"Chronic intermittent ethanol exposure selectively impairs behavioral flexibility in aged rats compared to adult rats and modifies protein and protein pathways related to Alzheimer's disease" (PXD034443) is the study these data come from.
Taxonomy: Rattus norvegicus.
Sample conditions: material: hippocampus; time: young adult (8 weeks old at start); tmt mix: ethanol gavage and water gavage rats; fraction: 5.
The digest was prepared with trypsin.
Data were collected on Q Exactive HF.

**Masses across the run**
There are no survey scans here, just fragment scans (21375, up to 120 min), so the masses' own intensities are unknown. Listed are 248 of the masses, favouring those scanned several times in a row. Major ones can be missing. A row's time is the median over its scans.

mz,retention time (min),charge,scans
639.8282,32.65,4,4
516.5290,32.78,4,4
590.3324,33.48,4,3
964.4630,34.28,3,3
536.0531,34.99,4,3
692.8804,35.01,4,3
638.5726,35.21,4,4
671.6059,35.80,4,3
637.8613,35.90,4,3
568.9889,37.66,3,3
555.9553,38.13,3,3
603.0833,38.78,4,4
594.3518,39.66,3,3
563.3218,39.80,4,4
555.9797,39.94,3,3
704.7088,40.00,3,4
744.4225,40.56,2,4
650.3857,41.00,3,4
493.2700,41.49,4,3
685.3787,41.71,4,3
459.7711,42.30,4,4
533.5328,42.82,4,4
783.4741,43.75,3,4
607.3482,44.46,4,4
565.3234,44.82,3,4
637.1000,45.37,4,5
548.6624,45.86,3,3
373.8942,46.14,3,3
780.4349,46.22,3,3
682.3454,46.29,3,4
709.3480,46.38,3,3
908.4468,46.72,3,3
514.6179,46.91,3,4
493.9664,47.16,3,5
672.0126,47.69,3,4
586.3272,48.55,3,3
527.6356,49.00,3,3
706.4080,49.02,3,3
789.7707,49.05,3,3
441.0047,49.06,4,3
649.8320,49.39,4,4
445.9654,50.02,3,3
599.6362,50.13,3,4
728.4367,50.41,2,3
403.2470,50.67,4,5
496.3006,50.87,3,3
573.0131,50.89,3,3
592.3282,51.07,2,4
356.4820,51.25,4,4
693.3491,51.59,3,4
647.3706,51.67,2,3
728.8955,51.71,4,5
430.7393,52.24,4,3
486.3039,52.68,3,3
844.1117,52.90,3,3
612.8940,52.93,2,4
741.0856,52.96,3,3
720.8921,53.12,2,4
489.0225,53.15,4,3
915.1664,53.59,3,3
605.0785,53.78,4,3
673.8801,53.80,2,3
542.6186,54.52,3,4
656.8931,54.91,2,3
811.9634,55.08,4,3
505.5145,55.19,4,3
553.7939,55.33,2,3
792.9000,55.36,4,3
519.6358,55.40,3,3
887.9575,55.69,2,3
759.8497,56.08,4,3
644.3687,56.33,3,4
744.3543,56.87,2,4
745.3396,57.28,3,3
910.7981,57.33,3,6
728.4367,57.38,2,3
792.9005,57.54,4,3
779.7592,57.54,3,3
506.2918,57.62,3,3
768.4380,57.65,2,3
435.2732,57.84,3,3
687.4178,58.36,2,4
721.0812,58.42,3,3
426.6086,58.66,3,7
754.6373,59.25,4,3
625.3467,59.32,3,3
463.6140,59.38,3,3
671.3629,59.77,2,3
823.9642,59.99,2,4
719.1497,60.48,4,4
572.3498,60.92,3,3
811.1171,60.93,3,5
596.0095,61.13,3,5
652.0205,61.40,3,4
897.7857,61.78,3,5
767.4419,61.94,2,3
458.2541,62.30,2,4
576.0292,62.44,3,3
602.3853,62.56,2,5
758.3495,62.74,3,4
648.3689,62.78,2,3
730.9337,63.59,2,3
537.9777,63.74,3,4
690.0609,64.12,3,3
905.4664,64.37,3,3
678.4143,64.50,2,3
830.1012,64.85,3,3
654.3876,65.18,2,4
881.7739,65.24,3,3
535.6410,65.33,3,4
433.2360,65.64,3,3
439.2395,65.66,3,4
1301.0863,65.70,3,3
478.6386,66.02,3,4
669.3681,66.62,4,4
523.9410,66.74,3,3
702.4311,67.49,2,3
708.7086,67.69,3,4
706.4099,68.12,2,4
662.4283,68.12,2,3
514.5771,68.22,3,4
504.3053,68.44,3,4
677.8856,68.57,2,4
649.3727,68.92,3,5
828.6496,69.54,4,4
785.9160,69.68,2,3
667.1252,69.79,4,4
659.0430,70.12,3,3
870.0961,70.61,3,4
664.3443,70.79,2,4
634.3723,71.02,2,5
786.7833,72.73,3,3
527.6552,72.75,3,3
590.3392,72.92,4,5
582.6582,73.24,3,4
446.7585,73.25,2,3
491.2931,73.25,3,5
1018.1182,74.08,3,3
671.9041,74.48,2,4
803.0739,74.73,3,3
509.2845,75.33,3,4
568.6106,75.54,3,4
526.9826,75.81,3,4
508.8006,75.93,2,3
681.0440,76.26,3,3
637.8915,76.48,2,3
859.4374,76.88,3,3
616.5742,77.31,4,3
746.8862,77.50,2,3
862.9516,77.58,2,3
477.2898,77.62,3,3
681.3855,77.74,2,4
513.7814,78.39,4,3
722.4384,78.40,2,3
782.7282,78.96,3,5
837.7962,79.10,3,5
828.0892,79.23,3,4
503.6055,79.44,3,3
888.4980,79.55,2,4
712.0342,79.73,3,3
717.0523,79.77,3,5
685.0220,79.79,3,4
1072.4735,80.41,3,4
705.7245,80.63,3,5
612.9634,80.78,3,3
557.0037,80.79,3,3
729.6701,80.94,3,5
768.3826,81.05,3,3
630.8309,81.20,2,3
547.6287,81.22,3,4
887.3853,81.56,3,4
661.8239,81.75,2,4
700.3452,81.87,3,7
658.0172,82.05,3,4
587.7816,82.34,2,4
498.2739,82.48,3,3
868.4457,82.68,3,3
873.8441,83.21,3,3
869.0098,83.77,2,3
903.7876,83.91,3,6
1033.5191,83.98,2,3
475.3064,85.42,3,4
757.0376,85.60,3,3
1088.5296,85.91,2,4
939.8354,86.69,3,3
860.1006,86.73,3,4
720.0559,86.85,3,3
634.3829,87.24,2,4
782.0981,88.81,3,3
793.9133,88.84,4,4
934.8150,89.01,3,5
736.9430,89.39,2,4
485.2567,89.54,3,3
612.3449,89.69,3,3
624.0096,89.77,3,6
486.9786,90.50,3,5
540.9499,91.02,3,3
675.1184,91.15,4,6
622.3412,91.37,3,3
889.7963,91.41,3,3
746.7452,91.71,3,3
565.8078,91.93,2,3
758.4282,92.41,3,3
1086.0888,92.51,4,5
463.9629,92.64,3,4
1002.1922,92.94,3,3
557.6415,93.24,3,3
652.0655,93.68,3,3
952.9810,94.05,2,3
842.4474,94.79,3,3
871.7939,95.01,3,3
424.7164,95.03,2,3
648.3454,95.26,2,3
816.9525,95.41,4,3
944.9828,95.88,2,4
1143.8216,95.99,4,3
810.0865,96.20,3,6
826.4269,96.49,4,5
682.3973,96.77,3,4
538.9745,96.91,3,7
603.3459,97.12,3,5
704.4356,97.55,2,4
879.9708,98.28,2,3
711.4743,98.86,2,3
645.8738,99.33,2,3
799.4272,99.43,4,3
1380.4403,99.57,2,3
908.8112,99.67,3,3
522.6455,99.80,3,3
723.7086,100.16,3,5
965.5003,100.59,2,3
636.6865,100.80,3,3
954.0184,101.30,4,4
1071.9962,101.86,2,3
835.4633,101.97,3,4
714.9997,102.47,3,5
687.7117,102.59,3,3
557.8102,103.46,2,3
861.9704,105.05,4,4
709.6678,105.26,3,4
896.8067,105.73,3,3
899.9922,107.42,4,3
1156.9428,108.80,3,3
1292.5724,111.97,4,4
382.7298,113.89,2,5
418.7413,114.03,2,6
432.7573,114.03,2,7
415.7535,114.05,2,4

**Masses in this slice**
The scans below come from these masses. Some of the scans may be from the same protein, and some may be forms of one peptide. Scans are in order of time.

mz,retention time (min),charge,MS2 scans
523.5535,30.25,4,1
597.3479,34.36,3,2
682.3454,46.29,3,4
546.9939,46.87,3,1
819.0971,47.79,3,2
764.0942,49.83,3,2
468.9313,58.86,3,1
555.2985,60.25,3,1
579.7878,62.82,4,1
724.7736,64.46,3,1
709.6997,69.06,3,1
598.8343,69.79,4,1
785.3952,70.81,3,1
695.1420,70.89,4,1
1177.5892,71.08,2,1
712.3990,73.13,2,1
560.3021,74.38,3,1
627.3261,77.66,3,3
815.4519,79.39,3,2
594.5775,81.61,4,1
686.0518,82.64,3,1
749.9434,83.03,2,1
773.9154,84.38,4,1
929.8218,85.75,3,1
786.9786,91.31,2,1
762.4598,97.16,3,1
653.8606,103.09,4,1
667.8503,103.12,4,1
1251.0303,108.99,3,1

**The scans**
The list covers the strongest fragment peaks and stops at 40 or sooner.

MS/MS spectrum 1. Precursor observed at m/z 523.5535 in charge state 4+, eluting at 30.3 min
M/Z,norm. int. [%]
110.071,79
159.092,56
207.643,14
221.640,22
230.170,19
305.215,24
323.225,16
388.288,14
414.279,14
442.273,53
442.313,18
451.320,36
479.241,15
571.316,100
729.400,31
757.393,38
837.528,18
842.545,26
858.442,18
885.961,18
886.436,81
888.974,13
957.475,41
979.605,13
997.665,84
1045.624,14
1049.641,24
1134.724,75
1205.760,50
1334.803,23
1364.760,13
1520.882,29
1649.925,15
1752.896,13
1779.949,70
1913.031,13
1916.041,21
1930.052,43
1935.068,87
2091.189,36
Peptide: (tmtpro)-HEWEAHNK(tmtpro)K(tmtpro) (prob. 99%)
From: Spectrin beta chain (Sptbn1, A6JQC5)
Peak labels: 110.071 [immonium H], 159.092 [immonium W], 221.640 [b1(2+)], 305.215 [cleaved tag], 414.279 [a1], 442.273 [b1], 442.313 [y2(2+)], 451.320 [y1], 479.241 [b5(2+)], 571.316 [b2], 729.400 [a3], 757.393 [b3], 858.442 [a4], 886.436 [b4], 957.475 [b5], 997.665 [y3], 1134.724 [y4], 1205.760 [y5], 1334.803 [y6], 1520.882 [y7], 1649.925 [y8], 2091.189 [precursor]

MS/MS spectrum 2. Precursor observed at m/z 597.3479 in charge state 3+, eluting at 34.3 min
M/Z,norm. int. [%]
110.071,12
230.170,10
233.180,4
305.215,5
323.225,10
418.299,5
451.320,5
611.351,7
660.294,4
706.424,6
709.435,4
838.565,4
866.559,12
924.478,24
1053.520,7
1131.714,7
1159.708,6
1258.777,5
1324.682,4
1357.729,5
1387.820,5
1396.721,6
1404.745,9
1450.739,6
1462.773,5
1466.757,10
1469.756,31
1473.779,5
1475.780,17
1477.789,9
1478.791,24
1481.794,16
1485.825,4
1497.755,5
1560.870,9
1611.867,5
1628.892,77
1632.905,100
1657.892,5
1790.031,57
Peptide: (tmtpro)-K(tmtpro)EPSEC(cam)K(tmtpro) (prob. 90%)
From: Calmodulin-regulated spectrin-associated protein 2 (Camsap2, D4AEC2)
Peak labels: 305.215 [cleaved tag], 451.320 [y1], 611.351 [y2], 838.565 [a2], 866.559 [b2], 924.478 [y5], 1053.520 [y6], 1790.031 [precursor]

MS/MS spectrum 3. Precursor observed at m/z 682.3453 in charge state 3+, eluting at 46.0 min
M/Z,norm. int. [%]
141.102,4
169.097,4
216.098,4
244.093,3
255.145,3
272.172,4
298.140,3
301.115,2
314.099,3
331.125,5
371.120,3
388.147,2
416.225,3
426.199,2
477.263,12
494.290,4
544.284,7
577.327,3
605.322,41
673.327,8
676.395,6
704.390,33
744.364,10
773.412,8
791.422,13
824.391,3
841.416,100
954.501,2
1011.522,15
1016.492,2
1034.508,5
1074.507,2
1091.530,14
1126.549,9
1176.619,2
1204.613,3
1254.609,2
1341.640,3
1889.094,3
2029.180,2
Peptide: (tmtpro)-GDQVSQN(deam)GLPAEQGSPR (prob. 99%)
From: Spectrin beta chain (Sptbn1, A6JQC5)
Peak labels: 141.102 [PA-CO internal], 169.097 [PA internal], 216.098 [SQ internal], 244.093 [DQ internal], 255.145 [y2-NH3], 272.172 [y2], 298.140 [PAE internal], 301.115 [QN(deam)G internal], 331.125 [SQN(deam) internal], 388.147 [SQN(deam)G internal], 416.225 [y4], 426.199 [PAEQ internal], 477.263 [b2], 544.284 [y5], 577.327 [a3], 605.322 [b3], 673.327 [y6], 676.395 [a4], 704.390 [b4], 744.364 [y7], 773.412 [b5-H2O], 791.422 [b5], 824.391 [y8-NH3], 841.416 [y8], 954.501 [y9], 1011.522 [y10], 1016.492 [b7-H2O], 1034.508 [b7], 1074.507 [b8-NH3], 1091.530 [b8], 1126.549 [y11], 1176.619 [a9], 1204.613 [b9], 1254.609 [y12], 1341.640 [y13]

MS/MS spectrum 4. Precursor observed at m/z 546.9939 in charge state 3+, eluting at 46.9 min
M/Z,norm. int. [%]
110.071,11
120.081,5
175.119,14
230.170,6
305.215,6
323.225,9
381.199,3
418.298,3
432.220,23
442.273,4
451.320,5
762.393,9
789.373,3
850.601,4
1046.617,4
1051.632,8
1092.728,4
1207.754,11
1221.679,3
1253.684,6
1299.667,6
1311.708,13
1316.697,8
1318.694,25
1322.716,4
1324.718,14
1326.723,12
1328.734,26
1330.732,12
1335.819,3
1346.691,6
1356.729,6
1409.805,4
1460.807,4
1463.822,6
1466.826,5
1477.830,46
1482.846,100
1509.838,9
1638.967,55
Peptide: (tmtpro)-LK(tmtpro)IEDQER (prob. 90%)
From: Kinesin heavy chain isoform 5C (Kif5c, P56536)
Peak labels: 175.119 [y1], 305.215 [cleaved tag], 418.298 [b1], 432.220 [y3], 789.373 [y6], 850.601 [b2], 1092.728 [b4], 1207.754 [b5], 1221.679 [y7], 1335.819 [b6], 1638.967 [precursor]

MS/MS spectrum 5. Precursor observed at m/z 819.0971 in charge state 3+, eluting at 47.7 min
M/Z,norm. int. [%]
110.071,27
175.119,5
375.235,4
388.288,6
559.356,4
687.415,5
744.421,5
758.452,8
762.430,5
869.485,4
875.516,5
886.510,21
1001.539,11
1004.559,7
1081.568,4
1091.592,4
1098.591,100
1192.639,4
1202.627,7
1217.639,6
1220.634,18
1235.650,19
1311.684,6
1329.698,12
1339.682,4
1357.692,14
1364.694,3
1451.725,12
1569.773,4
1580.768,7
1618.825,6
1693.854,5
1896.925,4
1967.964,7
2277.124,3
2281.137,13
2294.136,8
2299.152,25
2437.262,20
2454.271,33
Peptide: EAEK(tmtpro)LESEHPDQAQAILSR (prob. 99%)
From: Spectrin beta chain (Sptbn1, A6JQC5)
Peak labels: 110.071 [immonium H], 175.119 [y1], 375.235 [y3], 559.356 [y5], 687.415 [y6], 744.421 [b4-H2O], 758.452 [y7], 762.430 [b4], 869.485 [y8-NH3], 875.516 [b5], 886.510 [y8], 1001.539 [y9], 1004.559 [b6], 1081.568 [y10-NH3], 1091.592 [b7], 1098.591 [y10], 1192.639 [a8], 1202.627 [b8-H2O], 1217.639 [y11-H2O], 1220.634 [b8], 1235.650 [y11], 1329.698 [a9], 1339.682 [b9-H2O], 1357.692 [b9], 1364.694 [y12], 1451.725 [y13], 1569.773 [b11], 1580.768 [y14], 1693.854 [y15], 1896.925 [b14], 1967.964 [b15]

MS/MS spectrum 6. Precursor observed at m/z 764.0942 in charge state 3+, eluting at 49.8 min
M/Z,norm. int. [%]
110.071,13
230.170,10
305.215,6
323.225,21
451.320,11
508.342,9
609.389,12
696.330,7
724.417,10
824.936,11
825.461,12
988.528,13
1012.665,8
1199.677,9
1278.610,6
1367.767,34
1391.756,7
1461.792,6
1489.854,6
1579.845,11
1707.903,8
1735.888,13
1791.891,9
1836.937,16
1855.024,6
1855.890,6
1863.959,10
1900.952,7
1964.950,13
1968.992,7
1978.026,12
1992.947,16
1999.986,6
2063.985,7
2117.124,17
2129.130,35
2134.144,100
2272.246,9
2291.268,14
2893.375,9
Peptide: (tmtpro)-MHEVSFQDK(tmtpro)EK(tmtpro) (prob. 90%)
From: Kinesin heavy chain isoform 5C (Kif5c, P56536)
Peak labels: 110.071 [immonium H], 305.215 [cleaved tag], 451.320 [y1], 1012.665 [y3], 1278.610 [b8], 1489.854 [y7], 1855.024 [y10]

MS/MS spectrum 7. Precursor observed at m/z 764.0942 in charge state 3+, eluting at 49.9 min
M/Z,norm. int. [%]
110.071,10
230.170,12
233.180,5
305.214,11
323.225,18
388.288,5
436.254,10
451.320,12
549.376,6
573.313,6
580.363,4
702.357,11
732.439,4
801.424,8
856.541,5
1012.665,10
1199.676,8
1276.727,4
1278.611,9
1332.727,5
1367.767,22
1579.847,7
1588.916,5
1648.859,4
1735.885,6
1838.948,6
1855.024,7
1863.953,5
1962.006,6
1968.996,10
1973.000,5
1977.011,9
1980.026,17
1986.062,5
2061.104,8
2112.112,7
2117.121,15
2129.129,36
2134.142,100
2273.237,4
The same precursor as scan 6 and at about the same time. Shared peaks include that scan's b8, y1, y3 and y10.
Peptide: (tmtpro)-MHEVSFQDK(tmtpro)EK(tmtpro) (prob. 99%)
From: Kinesin heavy chain isoform 5C (Kif5c, P56536)
Peak labels: 110.071 [immonium H], 305.214 [cleaved tag], 436.254 [b1], 451.320 [y1], 573.313 [b2], 580.363 [y2], 702.357 [b3], 801.424 [b4], 1012.665 [y3], 1278.611 [b8], 1588.916 [y8], 1855.024 [y10]

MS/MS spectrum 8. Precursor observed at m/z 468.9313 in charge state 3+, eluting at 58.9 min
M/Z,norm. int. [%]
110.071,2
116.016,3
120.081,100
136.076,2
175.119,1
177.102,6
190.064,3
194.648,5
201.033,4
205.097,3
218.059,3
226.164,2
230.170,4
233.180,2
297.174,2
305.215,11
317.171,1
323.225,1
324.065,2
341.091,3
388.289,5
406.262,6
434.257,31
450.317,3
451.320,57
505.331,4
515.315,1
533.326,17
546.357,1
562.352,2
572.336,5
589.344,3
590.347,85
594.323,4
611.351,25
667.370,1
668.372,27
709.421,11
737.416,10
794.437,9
Peptide: (tmtpro)-EVGFGC(cam)K(tmtpro) (prob. 99%)
From: Parkinson disease protein 7 homolog (Park7, O88767)
Peak labels: 120.081 [immonium F], 177.102 [GF-CO internal], 190.064 [GC(cam)-CO internal], 205.097 [GF internal], 218.059 [GC(cam) internal], 226.164 [y1(2+)], 305.215 [cleaved tag], 406.262 [a1], 434.257 [b1], 451.320 [y1], 505.331 [a2], 515.315 [b2-H2O], 533.326 [b2], 562.352 [a3], 572.336 [b3-H2O], 590.347 [b3], 594.323 [y2-NH3], 611.351 [y2], 668.372 [y3], 709.421 [a4], 737.416 [b4], 794.437 [b5]

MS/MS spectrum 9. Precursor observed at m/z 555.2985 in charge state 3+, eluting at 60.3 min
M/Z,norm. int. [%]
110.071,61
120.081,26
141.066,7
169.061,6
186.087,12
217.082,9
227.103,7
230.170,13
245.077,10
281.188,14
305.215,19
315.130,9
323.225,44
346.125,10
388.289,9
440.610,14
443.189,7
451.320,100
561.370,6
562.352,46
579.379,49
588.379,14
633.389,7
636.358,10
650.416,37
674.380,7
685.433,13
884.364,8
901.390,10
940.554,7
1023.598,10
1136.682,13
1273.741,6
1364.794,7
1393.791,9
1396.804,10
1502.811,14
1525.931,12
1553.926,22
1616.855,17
Peptide: ANEQLTDELAQK(tmtpro) (prob. 99%)
From: Kinesin heavy chain isoform 5C (Kif5c, P56536)
Peak labels: 169.061 [b2-NH3], 186.087 [b2], 217.082 [TD internal], 245.077 [DE internal], 305.215 [cleaved tag], 315.130 [b3], 346.125 [TDE internal], 443.189 [b4], 451.320 [y1], 561.370 [y2-H2O], 562.352 [y2-NH3], 579.379 [y2], 633.389 [y3-NH3], 650.416 [y3], 884.364 [b8-NH3], 901.390 [b8]

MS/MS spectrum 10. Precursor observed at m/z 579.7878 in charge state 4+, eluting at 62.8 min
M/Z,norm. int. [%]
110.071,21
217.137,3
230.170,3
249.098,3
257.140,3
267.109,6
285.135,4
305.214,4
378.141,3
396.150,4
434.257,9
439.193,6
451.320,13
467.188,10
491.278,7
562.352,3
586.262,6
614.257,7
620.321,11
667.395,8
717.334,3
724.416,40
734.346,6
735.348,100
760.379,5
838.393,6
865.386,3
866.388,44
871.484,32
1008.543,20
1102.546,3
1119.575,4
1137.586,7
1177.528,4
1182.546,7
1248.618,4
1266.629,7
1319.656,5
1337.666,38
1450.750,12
Peptide: (tmtpro)-EGEDMIAEEHFGSEK(tmtpro) (prob. 99%)
From: Spectrin beta chain (Sptbn1, A6JQC5)
Peak labels: 110.071 [immonium H], 249.098 [EH-H2O internal], 257.140 [HF-CO internal], 267.109 [EH internal], 285.135 [HF internal], 305.214 [cleaved tag], 378.141 [EEH-H2O internal], 396.150 [EEH internal], 434.257 [b1], 451.320 [y1], 467.188 [AEEH internal], 491.278 [b2], 562.352 [y2-H2O], 620.321 [b3], 667.395 [y3], 717.334 [b4-H2O], 724.416 [y4], 735.348 [b4], 838.393 [a5], 866.388 [b5], 871.484 [y5], 1008.543 [y6], 1119.575 [y7-H2O], 1137.586 [y7], 1248.618 [y8-H2O], 1266.629 [y8], 1319.656 [y9-H2O], 1337.666 [y9], 1450.750 [y10]

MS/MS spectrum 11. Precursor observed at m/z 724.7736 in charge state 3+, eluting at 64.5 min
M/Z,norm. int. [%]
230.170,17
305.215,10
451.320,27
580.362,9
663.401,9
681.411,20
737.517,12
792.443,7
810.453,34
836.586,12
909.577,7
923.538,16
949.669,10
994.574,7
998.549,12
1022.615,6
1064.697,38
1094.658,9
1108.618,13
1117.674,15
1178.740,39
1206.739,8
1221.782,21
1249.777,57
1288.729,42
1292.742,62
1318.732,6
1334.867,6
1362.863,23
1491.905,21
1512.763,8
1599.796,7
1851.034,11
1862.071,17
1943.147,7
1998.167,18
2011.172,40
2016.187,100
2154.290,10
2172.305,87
Peptide: (tmtpro)-K(tmtpro)VLDNAIETEK(tmtpro) (prob. 99%)
From: Spectrin beta chain (Sptbn1, A6JQC5)
Peak labels: 305.215 [cleaved tag], 451.320 [y1], 580.362 [y2], 663.401 [y3-H2O], 681.411 [y3], 737.517 [b1], 792.443 [y4-H2O], 810.453 [y4], 836.586 [b2], 923.538 [y5], 949.669 [b3], 994.574 [y6], 1064.697 [b4], 1108.618 [y7], 1178.740 [b5], 1221.782 [a6], 1249.777 [b6], 1334.867 [a7], 1362.863 [b7], 1491.905 [b8], 2172.305 [precursor]

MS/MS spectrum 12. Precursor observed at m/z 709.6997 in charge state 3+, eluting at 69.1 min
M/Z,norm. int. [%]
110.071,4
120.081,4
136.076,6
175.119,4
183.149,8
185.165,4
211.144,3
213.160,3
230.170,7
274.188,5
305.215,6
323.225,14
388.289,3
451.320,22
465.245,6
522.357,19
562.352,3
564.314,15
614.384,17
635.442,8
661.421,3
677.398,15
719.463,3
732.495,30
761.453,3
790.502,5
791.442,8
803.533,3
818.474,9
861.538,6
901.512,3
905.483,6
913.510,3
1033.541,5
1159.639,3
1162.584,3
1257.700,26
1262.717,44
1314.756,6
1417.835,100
Peptide: (tmtpro)-C(cam)VINNQEM(ox)GFYK(tmtpro) (prob. 99%)
From: Spectrin beta chain (Sptbn1, A6JQC5)
Peak labels: 120.081 [immonium F], 136.076 [immonium Y], 305.215 [cleaved tag], 451.320 [y1], 465.245 [b1], 564.314 [b2], 614.384 [y2], 677.398 [b3], 761.453 [y3], 791.442 [b4], 818.474 [y4], 901.512 [y5-CH4SO], 905.483 [b5], 1033.541 [b6], 1162.584 [b7]

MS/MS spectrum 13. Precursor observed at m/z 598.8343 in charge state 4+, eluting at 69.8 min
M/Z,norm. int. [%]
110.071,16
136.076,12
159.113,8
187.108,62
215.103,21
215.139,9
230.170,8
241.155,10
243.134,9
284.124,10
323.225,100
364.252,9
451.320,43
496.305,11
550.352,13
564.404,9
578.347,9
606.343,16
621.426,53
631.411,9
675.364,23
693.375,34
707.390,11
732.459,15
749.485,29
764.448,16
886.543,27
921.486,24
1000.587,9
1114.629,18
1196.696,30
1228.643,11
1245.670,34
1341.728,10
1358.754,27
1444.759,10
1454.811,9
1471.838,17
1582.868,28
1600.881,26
Peptide: (tmtpro)-DVSSVELLMNNHQGIK(tmtpro) (prob. 99%)
From: Spectrin beta chain (Sptbn1, A6JQC5)
Peak labels: 110.071 [immonium H], 159.113 [VS-CO internal], 187.108 [VS internal], 215.139 [EL-CO internal], 243.134 [EL internal], 451.320 [y1], 564.404 [y2], 578.347 [a3], 606.343 [b3], 621.426 [y3], 675.364 [b4-H2O], 693.375 [b4], 732.459 [y4-NH3], 749.485 [y4], 886.543 [y5], 921.486 [b6], 1000.587 [y6], 1114.629 [y7], 1228.643 [y8-NH3], 1245.670 [y8], 1341.728 [y9-NH3], 1358.754 [y9], 1454.811 [y10-NH3], 1471.838 [y10], 1582.868 [y11-H2O], 1600.881 [y11]

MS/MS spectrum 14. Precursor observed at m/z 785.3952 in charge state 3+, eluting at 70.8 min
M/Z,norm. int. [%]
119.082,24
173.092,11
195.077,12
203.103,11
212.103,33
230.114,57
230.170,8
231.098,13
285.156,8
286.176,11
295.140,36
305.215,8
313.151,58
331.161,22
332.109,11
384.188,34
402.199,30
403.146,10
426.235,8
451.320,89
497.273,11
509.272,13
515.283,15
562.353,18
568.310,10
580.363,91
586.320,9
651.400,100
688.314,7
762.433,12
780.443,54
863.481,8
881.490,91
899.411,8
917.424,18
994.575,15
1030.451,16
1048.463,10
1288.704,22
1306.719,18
Peptide: TQTAIASEDMPNTLTEAEK(tmtpro) (prob. 99%)
From: Spectrin beta chain (Sptbn1, A6JQC5)
Peak labels: 173.092 [TA internal], 203.103 [TE-CO internal], 212.103 [b2-H2O], 230.114 [b2], 231.098 [TE internal], 286.176 [TAI internal], 305.215 [cleaved tag], 313.151 [b3-H2O], 331.161 [b3], 332.109 [SED internal], 384.188 [b4-H2O], 402.199 [b4], 403.146 [ASED internal], 426.235 [PNTL internal], 451.320 [y1], 497.273 [b5-H2O], 515.283 [b5], 562.353 [y2-H2O], 568.310 [b6-H2O], 580.363 [y2], 586.320 [b6], 651.400 [y3], 762.433 [y4-H2O], 780.443 [y4], 863.481 [y5-H2O], 881.490 [y5], 899.411 [b9-H2O], 917.424 [b9], 994.575 [y6], 1030.451 [b10-H2O], 1048.463 [b10], 1288.704 [y9-H2O], 1306.719 [y9]

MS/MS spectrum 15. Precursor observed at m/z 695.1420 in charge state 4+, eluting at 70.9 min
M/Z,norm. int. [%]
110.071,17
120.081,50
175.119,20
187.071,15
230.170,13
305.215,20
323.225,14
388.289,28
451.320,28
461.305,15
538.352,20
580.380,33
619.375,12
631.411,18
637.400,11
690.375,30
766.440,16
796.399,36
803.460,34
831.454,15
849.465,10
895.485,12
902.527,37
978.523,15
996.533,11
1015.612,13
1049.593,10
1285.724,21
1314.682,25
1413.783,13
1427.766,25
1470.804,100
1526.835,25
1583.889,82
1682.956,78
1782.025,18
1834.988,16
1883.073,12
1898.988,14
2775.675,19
Peptide: FK(tmtpro)GEETVVIGQGK(tmtpro)PYVFDR (prob. 99%)
From: Kinesin heavy chain isoform 5C (Kif5c, P56536)
Peak labels: 120.081 [immonium F], 175.119 [y1], 187.071 [GE internal], 305.215 [cleaved tag], 580.380 [b2], 619.375 [K(tmtpro)GE internal], 637.400 [b3], 766.440 [b4], 796.399 [y6], 895.485 [b5], 978.523 [b6-H2O], 996.533 [b6], 1285.724 [y8], 1413.783 [y9], 1470.804 [y10], 1583.889 [y11], 1682.956 [y12], 1782.025 [y13], 1883.073 [y14]

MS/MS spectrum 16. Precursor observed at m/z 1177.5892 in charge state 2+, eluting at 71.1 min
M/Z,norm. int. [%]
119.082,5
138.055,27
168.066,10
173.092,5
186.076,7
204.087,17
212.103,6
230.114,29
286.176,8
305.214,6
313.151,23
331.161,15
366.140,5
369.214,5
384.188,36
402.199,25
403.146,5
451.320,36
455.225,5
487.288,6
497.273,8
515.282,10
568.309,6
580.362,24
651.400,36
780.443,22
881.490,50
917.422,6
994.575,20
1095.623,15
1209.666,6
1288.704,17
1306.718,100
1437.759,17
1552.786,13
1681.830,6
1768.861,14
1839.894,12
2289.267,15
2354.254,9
The same neutral mass as scan 14, at another charge and at about the same time. The peaks in common include that scan's b9, y1, y2, y3, y4, y5, y6 and y9.
Peptide: TQTAIASEDMPNTLTEAEK(tmtpro) (prob. 99%)
From: Spectrin beta chain (Sptbn1, A6JQC5)
Peak labels: 173.092 [TA internal], 212.103 [b2-H2O], 230.114 [b2], 286.176 [TAI internal], 305.214 [cleaved tag], 313.151 [b3-H2O], 331.161 [b3], 384.188 [b4-H2O], 402.199 [b4], 403.146 [ASED internal], 451.320 [y1], 487.288 [a5], 497.273 [b5-H2O], 515.282 [b5], 568.309 [b6-H2O], 580.362 [y2], 651.400 [y3], 780.443 [y4], 881.490 [y5], 917.422 [b9], 994.575 [y6], 1095.623 [y7], 1209.666 [y8], 1288.704 [y9-H2O], 1306.718 [y9], 1437.759 [y10], 1552.786 [y11], 1681.830 [y12], 1768.861 [y13], 1839.894 [y14]

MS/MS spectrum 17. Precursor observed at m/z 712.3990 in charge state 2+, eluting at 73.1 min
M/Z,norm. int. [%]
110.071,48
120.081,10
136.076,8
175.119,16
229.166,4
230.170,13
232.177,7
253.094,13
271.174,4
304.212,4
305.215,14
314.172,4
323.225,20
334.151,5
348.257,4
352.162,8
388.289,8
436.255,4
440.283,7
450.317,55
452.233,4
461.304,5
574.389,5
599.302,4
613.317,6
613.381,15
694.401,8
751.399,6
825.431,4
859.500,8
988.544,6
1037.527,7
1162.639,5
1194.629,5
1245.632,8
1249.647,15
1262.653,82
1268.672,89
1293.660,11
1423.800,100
Peptide: (tmtpro)-MESVTNAVLR (prob. 90%)
From: Alpha-ketoglutarate-dependent dioxygenase FTO (Fto, Q2A121)
Peak labels: 175.119 [y1], 271.174 [y2-NH3], 305.215 [cleaved tag], 436.255 [b1], 751.399 [b4], 859.500 [y8], 988.544 [y9], 1037.527 [b7], 1423.800 [precursor]

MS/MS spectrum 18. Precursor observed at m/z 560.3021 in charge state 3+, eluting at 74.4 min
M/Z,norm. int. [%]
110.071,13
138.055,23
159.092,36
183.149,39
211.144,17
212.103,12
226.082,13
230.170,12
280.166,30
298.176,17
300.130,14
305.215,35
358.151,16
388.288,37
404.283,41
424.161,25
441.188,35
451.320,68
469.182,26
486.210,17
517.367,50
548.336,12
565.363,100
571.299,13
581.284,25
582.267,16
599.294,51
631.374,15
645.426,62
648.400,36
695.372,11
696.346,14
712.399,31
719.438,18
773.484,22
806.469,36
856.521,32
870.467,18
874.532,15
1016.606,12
Peptide: QNGWLPISAM(ox)NK(tmtpro) (prob. 99%)
From: NADH dehydrogenase [ubiquinone] flavoprotein 2, mitochondrial (Ndufv2, P19234)
Peak labels: 159.092 [immonium W], 183.149 [LP-CO internal], 211.144 [LP internal], 226.082 [b2-NH3], 280.166 [PIS-H2O internal], 298.176 [PIS internal], 300.130 [b3], 305.215 [cleaved tag], 358.151 [NGW internal], 451.320 [y1], 469.182 [b4-NH3], 486.210 [b4], 548.336 [y2-NH3], 565.363 [y2], 571.299 [a5], 581.284 [b5-H2O], 582.267 [b5-NH3], 599.294 [b5], 648.400 [y3-CH4SO], 695.372 [y3-NH3], 696.346 [b6], 712.399 [y3], 719.438 [y4-CH4SO], 806.469 [y5-CH4SO], 870.467 [y5], 1016.606 [y7-CH4SO]

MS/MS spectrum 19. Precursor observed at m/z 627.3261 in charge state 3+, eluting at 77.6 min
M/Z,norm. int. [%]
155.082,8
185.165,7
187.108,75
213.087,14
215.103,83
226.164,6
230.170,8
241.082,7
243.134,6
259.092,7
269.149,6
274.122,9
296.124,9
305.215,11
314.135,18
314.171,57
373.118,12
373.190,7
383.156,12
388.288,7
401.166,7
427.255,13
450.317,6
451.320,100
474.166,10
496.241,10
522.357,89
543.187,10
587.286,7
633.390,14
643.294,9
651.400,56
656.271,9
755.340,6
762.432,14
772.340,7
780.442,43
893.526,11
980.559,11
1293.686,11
Peptide: DVVIC(cam)PDTSLEEAK(tmtpro) (prob. 99%)
From: Parkinson disease protein 7 homolog (Park7, O88767)
Peak labels: 187.108 [a2], 213.087 [PD internal], 215.103 [b2], 226.164 [y1(2+)], 241.082 [EE-H2O internal], 243.134 [LE internal], 259.092 [EE internal], 274.122 [IC(cam) internal], 296.124 [PDT-H2O internal], 305.215 [cleaved tag], 314.135 [PDT internal], 314.171 [b3], 373.118 [C(cam)PD internal], 373.190 [VIC(cam) internal], 401.166 [PDTS internal], 427.255 [b4], 451.320 [y1], 474.166 [C(cam)PDT internal], 522.357 [y2], 587.286 [b5], 633.390 [y3-H2O], 643.294 [PDTSLE internal], 651.400 [y3], 762.432 [y4-H2O], 780.442 [y4], 893.526 [y5], 980.559 [y6], 1293.686 [y9]

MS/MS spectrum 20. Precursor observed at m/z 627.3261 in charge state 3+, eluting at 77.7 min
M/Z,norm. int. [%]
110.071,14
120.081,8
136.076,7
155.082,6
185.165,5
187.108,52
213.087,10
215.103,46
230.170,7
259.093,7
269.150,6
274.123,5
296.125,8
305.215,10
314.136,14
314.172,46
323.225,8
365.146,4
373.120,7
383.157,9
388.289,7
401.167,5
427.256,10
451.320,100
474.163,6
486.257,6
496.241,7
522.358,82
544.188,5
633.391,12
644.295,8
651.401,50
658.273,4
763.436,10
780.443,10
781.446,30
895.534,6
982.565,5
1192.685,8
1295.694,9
The same precursor as scan 19 and at about the same time. Recurring here: that scan's b2, b3, b4, y1, y2, y3 and y4.
Peptide: DVVIC(cam)PDTSLEEAK(tmtpro) (prob. 99%)
From: Parkinson disease protein 7 homolog (Park7, O88767)
Peak labels: 187.108 [a2], 213.087 [PD internal], 215.103 [b2], 259.093 [EE internal], 274.123 [IC(cam) internal], 296.125 [PDT-H2O internal], 305.215 [cleaved tag], 314.136 [PDT internal], 314.172 [b3], 373.120 [C(cam)PD internal], 401.167 [PDTS internal], 427.256 [b4], 451.320 [y1], 474.163 [C(cam)PDT internal], 522.358 [y2], 633.391 [y3-H2O], 651.401 [y3], 780.443 [y4]

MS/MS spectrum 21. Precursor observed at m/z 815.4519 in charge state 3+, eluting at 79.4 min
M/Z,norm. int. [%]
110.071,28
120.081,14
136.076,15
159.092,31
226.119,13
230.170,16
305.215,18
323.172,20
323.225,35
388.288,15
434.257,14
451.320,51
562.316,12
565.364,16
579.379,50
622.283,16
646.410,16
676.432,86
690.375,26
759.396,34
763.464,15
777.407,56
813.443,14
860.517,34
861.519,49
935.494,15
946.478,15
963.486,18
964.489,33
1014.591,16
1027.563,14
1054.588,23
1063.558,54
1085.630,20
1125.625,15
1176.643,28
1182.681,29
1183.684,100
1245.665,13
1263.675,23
Peptide: (tmtpro)-EQQSWVISPPQPSPQK(tmtpro) (prob. 99%)
From: Calmodulin-regulated spectrin-associated protein 2 (Camsap2, D4AEC2)
Peak labels: 159.092 [immonium W], 226.119 [PQ internal], 305.215 [cleaved tag], 323.172 [PPQ internal], 434.257 [b1], 451.320 [y1], 562.316 [b2], 579.379 [y2], 676.432 [y3], 690.375 [b3], 759.396 [b4-H2O], 763.464 [y4], 777.407 [b4], 860.517 [y5], 935.494 [a5], 963.486 [b5], 1085.630 [y7], 1182.681 [y8]

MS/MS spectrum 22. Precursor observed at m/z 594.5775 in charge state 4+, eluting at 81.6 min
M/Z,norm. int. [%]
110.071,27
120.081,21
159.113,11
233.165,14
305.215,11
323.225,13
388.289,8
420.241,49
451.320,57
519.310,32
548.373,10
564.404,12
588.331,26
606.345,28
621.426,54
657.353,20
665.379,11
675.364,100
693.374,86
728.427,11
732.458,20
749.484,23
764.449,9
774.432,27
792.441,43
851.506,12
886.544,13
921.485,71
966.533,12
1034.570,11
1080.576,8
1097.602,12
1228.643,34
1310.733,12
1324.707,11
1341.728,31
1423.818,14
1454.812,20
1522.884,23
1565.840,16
Peptide: (tmtpro)-DVSSVELLMNN(-nh3)HQGIK(tmtpro) (prob. 50%); alternatively (tmtpro)-DVSSVELLMN(-nh3)NHQGIK(tmtpro) (prob. 25%); alternatively something else (prob. 25%)
Positional isomers that this scan does not fully resolve.
From: Spectrin beta chain (Sptbn1, A6JQC5), if the peptide is right
Peak labels (top candidate): 110.071 [immonium H], 305.215 [cleaved tag], 420.241 [b1], 451.320 [y1], 519.310 [b2], 564.404 [y2], 588.331 [b3-H2O], 606.345 [b3], 621.426 [y3], 665.379 [a4], 675.364 [b4-H2O], 693.374 [b4], 732.458 [y4-NH3], 749.484 [y4], 764.449 [a5], 774.432 [b5-H2O], 792.441 [b5], 886.544 [y5], 921.485 [b6], 966.533 [y6-NH3], 1034.570 [b7], 1080.576 [y7-NH3], 1097.602 [y7], 1228.643 [y8], 1324.707 [y9-NH3], 1341.728 [y9], 1454.812 [y10], 1565.840 [y11-H2O]

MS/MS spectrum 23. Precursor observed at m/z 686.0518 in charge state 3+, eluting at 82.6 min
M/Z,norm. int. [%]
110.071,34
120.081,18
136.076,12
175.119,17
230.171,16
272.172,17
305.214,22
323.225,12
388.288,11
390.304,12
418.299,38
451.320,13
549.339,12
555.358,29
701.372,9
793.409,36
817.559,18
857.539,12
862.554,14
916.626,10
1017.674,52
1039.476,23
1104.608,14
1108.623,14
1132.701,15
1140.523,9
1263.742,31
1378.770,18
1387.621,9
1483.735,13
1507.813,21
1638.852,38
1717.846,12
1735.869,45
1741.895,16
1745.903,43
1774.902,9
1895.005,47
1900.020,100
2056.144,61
Peptide: (tmtpro)-LMEDMDTVIK(tmtpro)PR (prob. 99%)
From: Calmodulin-regulated spectrin-associated protein 2 (Camsap2, D4AEC2)
Peak labels: 175.119 [y1], 272.172 [y2], 305.214 [cleaved tag], 390.304 [a1], 418.299 [b1], 549.339 [b2], 793.409 [b4], 817.559 [y4], 916.626 [y5], 1017.674 [y6], 1039.476 [b6], 1132.701 [y7], 1140.523 [b7], 1263.742 [y8], 1378.770 [y9], 1507.813 [y10], 1638.852 [y11], 2056.144 [precursor]

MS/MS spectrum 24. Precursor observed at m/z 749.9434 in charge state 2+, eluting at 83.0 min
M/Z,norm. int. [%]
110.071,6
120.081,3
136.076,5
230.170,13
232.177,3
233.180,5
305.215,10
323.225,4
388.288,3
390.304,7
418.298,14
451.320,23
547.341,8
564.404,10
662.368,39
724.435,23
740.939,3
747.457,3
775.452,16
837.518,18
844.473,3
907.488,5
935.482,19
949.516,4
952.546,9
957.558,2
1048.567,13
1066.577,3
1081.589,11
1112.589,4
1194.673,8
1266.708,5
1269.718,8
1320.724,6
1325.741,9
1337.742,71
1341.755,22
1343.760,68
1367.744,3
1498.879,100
Peptide: (tmtpro)-LEDIC(cam)LK(tmtpro) (prob. 99%)
From: Calmodulin-regulated spectrin-associated protein 2 (Camsap2, D4AEC2)
Peak labels: 305.215 [cleaved tag], 390.304 [a1], 418.298 [b1], 451.320 [y1], 547.341 [b2], 564.404 [y2], 662.368 [b3], 724.435 [y3], 740.939 [precursor-H2O(2+)], 747.457 [a4], 775.452 [b4], 837.518 [y4], 907.488 [a5], 935.482 [b5], 952.546 [y5], 1048.567 [b6], 1081.589 [y6], 1498.879 [precursor]

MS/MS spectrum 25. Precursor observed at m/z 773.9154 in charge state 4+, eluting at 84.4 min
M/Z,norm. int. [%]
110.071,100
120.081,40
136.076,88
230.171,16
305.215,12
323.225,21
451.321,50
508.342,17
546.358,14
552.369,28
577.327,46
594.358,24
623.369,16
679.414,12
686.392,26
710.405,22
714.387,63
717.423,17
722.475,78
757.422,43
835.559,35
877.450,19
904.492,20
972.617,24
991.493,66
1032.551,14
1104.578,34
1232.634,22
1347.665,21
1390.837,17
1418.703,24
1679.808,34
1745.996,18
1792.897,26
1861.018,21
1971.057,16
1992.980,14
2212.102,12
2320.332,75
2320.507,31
Peptide: (tmtpro)-SNAHYNLQN(deam)AFNLAEQHLGLTK(tmtpro) (prob. 95%)
From: Spectrin beta chain (Sptbn1, A6JQC5)
Peak labels: 110.071 [immonium H], 120.081 [immonium F], 136.076 [immonium Y], 305.215 [cleaved tag], 451.321 [y1], 552.369 [y2], 577.327 [b3], 686.392 [a4], 714.387 [b4], 722.475 [y4], 835.559 [y5], 877.450 [b5], 972.617 [y6], 991.493 [b6], 1104.578 [b7], 1232.634 [b8], 1347.665 [b9], 1418.703 [b10], 1679.808 [b12], 1745.996 [y13], 1792.897 [b13], 1861.018 [y14], 1971.057 [y15-H2O], 1992.980 [b15]

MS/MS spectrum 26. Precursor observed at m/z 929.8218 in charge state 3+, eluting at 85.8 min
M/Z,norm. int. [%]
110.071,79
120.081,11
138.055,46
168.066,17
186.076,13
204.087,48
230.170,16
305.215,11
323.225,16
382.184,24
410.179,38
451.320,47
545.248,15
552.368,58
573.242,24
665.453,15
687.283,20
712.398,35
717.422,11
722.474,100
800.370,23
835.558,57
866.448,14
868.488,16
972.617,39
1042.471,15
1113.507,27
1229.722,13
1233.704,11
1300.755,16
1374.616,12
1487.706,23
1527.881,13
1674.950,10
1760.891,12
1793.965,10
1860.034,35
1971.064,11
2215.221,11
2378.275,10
Against scan 25, the neutral mass is about 305.19 Da lighter. Recurring here: scan 25's y1, y2, y4, y5 and y6. Shifted by that mass: scan 25's b9 to 1042.471, b10 to 1113.507, b12 to 1374.616, b13 to 1487.706.
Peptide: SNAHYNLQNAFNLAEQHLGLTK(tmtpro) (prob. 99%)
From: Spectrin beta chain (Sptbn1, A6JQC5)
Peak labels: 110.071 [immonium H], 120.081 [immonium F], 305.215 [cleaved tag], 382.184 [a4], 410.179 [b4], 451.320 [y1], 545.248 [a5], 552.368 [y2], 573.242 [b5], 665.453 [y3], 687.283 [b6], 722.474 [y4], 800.370 [b7], 835.558 [y5], 972.617 [y6], 1042.471 [b9], 1113.507 [b10], 1229.722 [y8], 1300.755 [y9], 1374.616 [b12], 1487.706 [b13], 1527.881 [y11], 1674.950 [y12], 1860.034 [y14], 1971.064 [y15-NH3], 2215.221 [y17], 2378.275 [y18]

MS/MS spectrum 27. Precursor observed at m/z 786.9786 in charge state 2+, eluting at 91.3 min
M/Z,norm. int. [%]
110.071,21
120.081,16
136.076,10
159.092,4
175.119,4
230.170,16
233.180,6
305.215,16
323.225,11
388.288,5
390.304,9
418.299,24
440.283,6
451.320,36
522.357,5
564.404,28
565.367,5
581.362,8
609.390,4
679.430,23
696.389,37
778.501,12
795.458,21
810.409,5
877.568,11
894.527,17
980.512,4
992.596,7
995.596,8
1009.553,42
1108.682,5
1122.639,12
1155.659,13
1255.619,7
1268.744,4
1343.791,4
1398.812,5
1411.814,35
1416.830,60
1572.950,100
Peptide: (tmtpro)-LYDVVDIK(tmtpro) (prob. 99%)
From: Ganglioside-induced differentiation-associated-protein 2 (Gdap2, Q66H63)
Peak labels: 136.076 [immonium Y], 305.215 [cleaved tag], 390.304 [a1], 418.299 [b1], 451.320 [y1], 564.404 [y2], 581.362 [b2], 679.430 [y3], 696.389 [b3], 778.501 [y4], 795.458 [b4], 877.568 [y5], 894.527 [b5], 992.596 [y6], 1009.553 [b6], 1122.639 [b7], 1155.659 [y7], 1572.950 [precursor]

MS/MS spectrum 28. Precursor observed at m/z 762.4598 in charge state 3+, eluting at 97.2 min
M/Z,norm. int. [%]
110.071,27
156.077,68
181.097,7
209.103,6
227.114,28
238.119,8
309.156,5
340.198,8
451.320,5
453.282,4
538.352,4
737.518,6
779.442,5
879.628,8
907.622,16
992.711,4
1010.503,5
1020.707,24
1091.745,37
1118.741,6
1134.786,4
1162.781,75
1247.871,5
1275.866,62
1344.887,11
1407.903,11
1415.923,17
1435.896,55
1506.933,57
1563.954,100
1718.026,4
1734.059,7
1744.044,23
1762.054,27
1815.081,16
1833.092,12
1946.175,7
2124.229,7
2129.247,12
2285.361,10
Peptide: (tmtpro)-K(tmtpro)GLIAAIC(cam)AGPTALLAH (prob. 99%)
From: Parkinson disease protein 7 homolog (Park7, O88767)
Peak labels: 110.071 [immonium H], 156.077 [y1], 209.103 [y2-H2O], 227.114 [y2], 340.198 [y3], 453.282 [y4], 737.518 [b1], 779.442 [y8], 879.628 [a3], 907.622 [b3], 992.711 [a4], 1010.503 [y10], 1020.707 [b4], 1091.745 [b5], 1134.786 [a6], 1162.781 [b6], 1247.871 [a7], 1275.866 [b7], 1407.903 [a8], 1435.896 [b8], 1506.933 [b9], 1563.954 [b10], 1734.059 [a12], 1744.044 [b12-H2O], 1762.054 [b12], 1815.081 [b13-H2O], 1833.092 [b13], 1946.175 [b14], 2285.361 [precursor]

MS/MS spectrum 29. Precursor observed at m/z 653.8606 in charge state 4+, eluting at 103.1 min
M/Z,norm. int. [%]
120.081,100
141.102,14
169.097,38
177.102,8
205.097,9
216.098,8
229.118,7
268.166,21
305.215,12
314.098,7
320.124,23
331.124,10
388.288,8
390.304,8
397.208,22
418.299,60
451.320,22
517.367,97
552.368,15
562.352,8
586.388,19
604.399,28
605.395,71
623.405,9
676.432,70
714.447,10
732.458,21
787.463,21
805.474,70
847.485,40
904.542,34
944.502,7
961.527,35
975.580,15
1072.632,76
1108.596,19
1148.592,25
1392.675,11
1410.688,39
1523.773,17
Peptide: not identified

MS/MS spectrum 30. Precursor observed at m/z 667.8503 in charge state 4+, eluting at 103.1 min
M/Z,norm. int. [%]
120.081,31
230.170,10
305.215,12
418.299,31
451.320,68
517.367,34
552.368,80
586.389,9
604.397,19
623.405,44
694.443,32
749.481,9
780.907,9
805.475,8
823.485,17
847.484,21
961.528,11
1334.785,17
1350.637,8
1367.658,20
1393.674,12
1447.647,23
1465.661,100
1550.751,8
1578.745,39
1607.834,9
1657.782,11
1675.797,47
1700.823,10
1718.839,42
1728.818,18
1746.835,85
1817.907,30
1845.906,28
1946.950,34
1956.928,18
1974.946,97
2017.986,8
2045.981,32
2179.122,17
Peptide: (tmtpro)-LVSQDNFGFDLPAVEAATK(tmtpro) with a calcium ion in place of two protons (+37.947 Da) (unlocalised) (prob. 90%)
From: Spectrin beta chain (Sptbn1, A6JQC5)
Peak labels: 120.081 [immonium F], 305.215 [cleaved tag], 418.299 [b1], 451.320 [y1], 517.367 [b2], 552.368 [y2], 586.389 [b3-H2O], 604.397 [b3], 623.405 [y3], 694.443 [y4], 805.475 [y5-H2O], 823.485 [y5], 847.484 [b5], 961.528 [b6], 1447.647 [b10-H2O], 1465.661 [b10], 1550.751 [a11], 1578.745 [b11], 1657.782 [b12-H2O], 1675.797 [b12], 1718.839 [a13], 1728.818 [b13-H2O], 1746.835 [b13], 1817.907 [a14], 1845.906 [b14], 1946.950 [a15], 1956.928 [b15-H2O], 1974.946 [b15], 2017.986 [a16], 2045.981 [b16]

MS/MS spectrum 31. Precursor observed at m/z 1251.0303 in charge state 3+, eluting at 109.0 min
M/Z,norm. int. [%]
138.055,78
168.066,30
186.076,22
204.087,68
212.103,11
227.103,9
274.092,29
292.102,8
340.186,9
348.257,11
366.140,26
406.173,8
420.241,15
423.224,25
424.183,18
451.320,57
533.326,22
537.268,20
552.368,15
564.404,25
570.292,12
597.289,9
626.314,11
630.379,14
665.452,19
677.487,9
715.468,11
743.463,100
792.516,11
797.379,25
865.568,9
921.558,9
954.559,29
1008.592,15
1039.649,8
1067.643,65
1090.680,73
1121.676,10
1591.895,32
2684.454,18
Peptide: (tmtpro)-DIPIPNLPPLDFPSPELPLMELSEDILK(tmtpro) (prob. 99%)
From: Nuclear receptor-binding factor 2 (Nrbf2, Q9QYK3)
Peak labels: 212.103 [PN internal], 227.103 [PE internal], 340.186 [PEL internal], 420.241 [b1], 423.224 [PPLD internal], 451.320 [y1], 533.326 [b2], 564.404 [y2], 570.292 [PPLDF internal], 630.379 [b3], 677.487 [y3], 715.468 [a4], 743.463 [b4], 792.516 [y4], 921.558 [y5], 954.559 [b6], 1008.592 [y6], 1039.649 [a7], 1067.643 [b7], 1121.676 [y7], 1591.895 [y11], 2684.454 [y21]

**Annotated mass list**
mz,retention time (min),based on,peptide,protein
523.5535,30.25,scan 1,(tmtpro)-HEWEAHNK(tmtpro)K(tmtpro),Sptbn1
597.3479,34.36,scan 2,(tmtpro)-K(tmtpro)EPSEC(cam)K(tmtpro),Camsap2
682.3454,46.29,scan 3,(tmtpro)-GDQVSQN(deam)GLPAEQGSPR,Sptbn1
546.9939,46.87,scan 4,(tmtpro)-LK(tmtpro)IEDQER,Kif5c
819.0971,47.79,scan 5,EAEK(tmtpro)LESEHPDQAQAILSR,Sptbn1
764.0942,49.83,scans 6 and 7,(tmtpro)-MHEVSFQDK(tmtpro)EK(tmtpro),Kif5c
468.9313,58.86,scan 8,(tmtpro)-EVGFGC(cam)K(tmtpro),Park7
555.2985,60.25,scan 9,ANEQLTDELAQK(tmtpro),Kif5c
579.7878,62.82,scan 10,(tmtpro)-EGEDMIAEEHFGSEK(tmtpro),Sptbn1
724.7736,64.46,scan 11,(tmtpro)-K(tmtpro)VLDNAIETEK(tmtpro),Sptbn1
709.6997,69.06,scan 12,(tmtpro)-C(cam)VINNQEM(ox)GFYK(tmtpro),Sptbn1
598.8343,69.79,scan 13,(tmtpro)-DVSSVELLMNNHQGIK(tmtpro),Sptbn1
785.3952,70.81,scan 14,TQTAIASEDMPNTLTEAEK(tmtpro),Sptbn1
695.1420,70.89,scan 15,FK(tmtpro)GEETVVIGQGK(tmtpro)PYVFDR,Kif5c
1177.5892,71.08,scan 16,TQTAIASEDMPNTLTEAEK(tmtpro),Sptbn1
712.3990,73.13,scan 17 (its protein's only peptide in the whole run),(tmtpro)-MESVTNAVLR,Fto (rests on one peptide)
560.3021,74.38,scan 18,QNGWLPISAM(ox)NK(tmtpro),Ndufv2
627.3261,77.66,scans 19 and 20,DVVIC(cam)PDTSLEEAK(tmtpro),Park7
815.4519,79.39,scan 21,(tmtpro)-EQQSWVISPPQPSPQK(tmtpro),Camsap2
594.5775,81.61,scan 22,(tmtpro)-DVSSVELLMNN(-nh3)HQGIK(tmtpro) (only a guess),"Sptbn1, if the peptide is right"
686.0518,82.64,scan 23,(tmtpro)-LMEDMDTVIK(tmtpro)PR,Camsap2
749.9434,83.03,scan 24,(tmtpro)-LEDIC(cam)LK(tmtpro),Camsap2
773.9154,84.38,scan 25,(tmtpro)-SNAHYNLQN(deam)AFNLAEQHLGLTK(tmtpro),Sptbn1
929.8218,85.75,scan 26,SNAHYNLQNAFNLAEQHLGLTK(tmtpro),Sptbn1
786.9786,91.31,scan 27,(tmtpro)-LYDVVDIK(tmtpro),Gdap2
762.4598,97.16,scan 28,(tmtpro)-K(tmtpro)GLIAAIC(cam)AGPTALLAH,Park7
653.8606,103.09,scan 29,unknown,-
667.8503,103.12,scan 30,"(tmtpro)-LVSQDNFGFDLPAVEAATK(tmtpro), carrying a calcium ion in place of two protons (+37.947 Da) at an undetermined site",Sptbn1
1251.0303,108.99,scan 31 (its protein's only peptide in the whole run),(tmtpro)-DIPIPNLPPLDFPSPELPLMELSEDILK(tmtpro),Nrbf2 (rests on one peptide)

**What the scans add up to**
- Scans 1, 3, 5, 10, 11, 12, 13, 14, 16, 25, 26 and 30: 10 peptides of Spectrin beta chain (Sptbn1, A6JQC5). These scans cover residues 228-249, 292-302, 444-462, 700-714, 1018-1036, 1081-1099, 1942-1957, 2123-2139, 2207-2215 and 2226-2237 of its 2363 residues. Scan 22 may belong here too.
- Scans 2, 21, 23 and 24: 4 peptides of Calmodulin-regulated spectrin-associated protein 2 (Camsap2, D4AEC2). These scans cover residues 272-278, 907-922, 1033-1039 and 1225-1236 of its 1470 residues.
- Scans 4, 6, 7, 9 and 15: 4 peptides of Kinesin heavy chain isoform 5C (Kif5c, P56536). These scans cover residues 33-51, 510-521, 676-686 and 755-762 of its 955 residues.
- Scans 8, 19, 20 and 28: 3 peptides of Parkinson disease protein 7 homolog (Park7, O88767). These scans cover residues 49-62 and 99-122 of its 189 residues.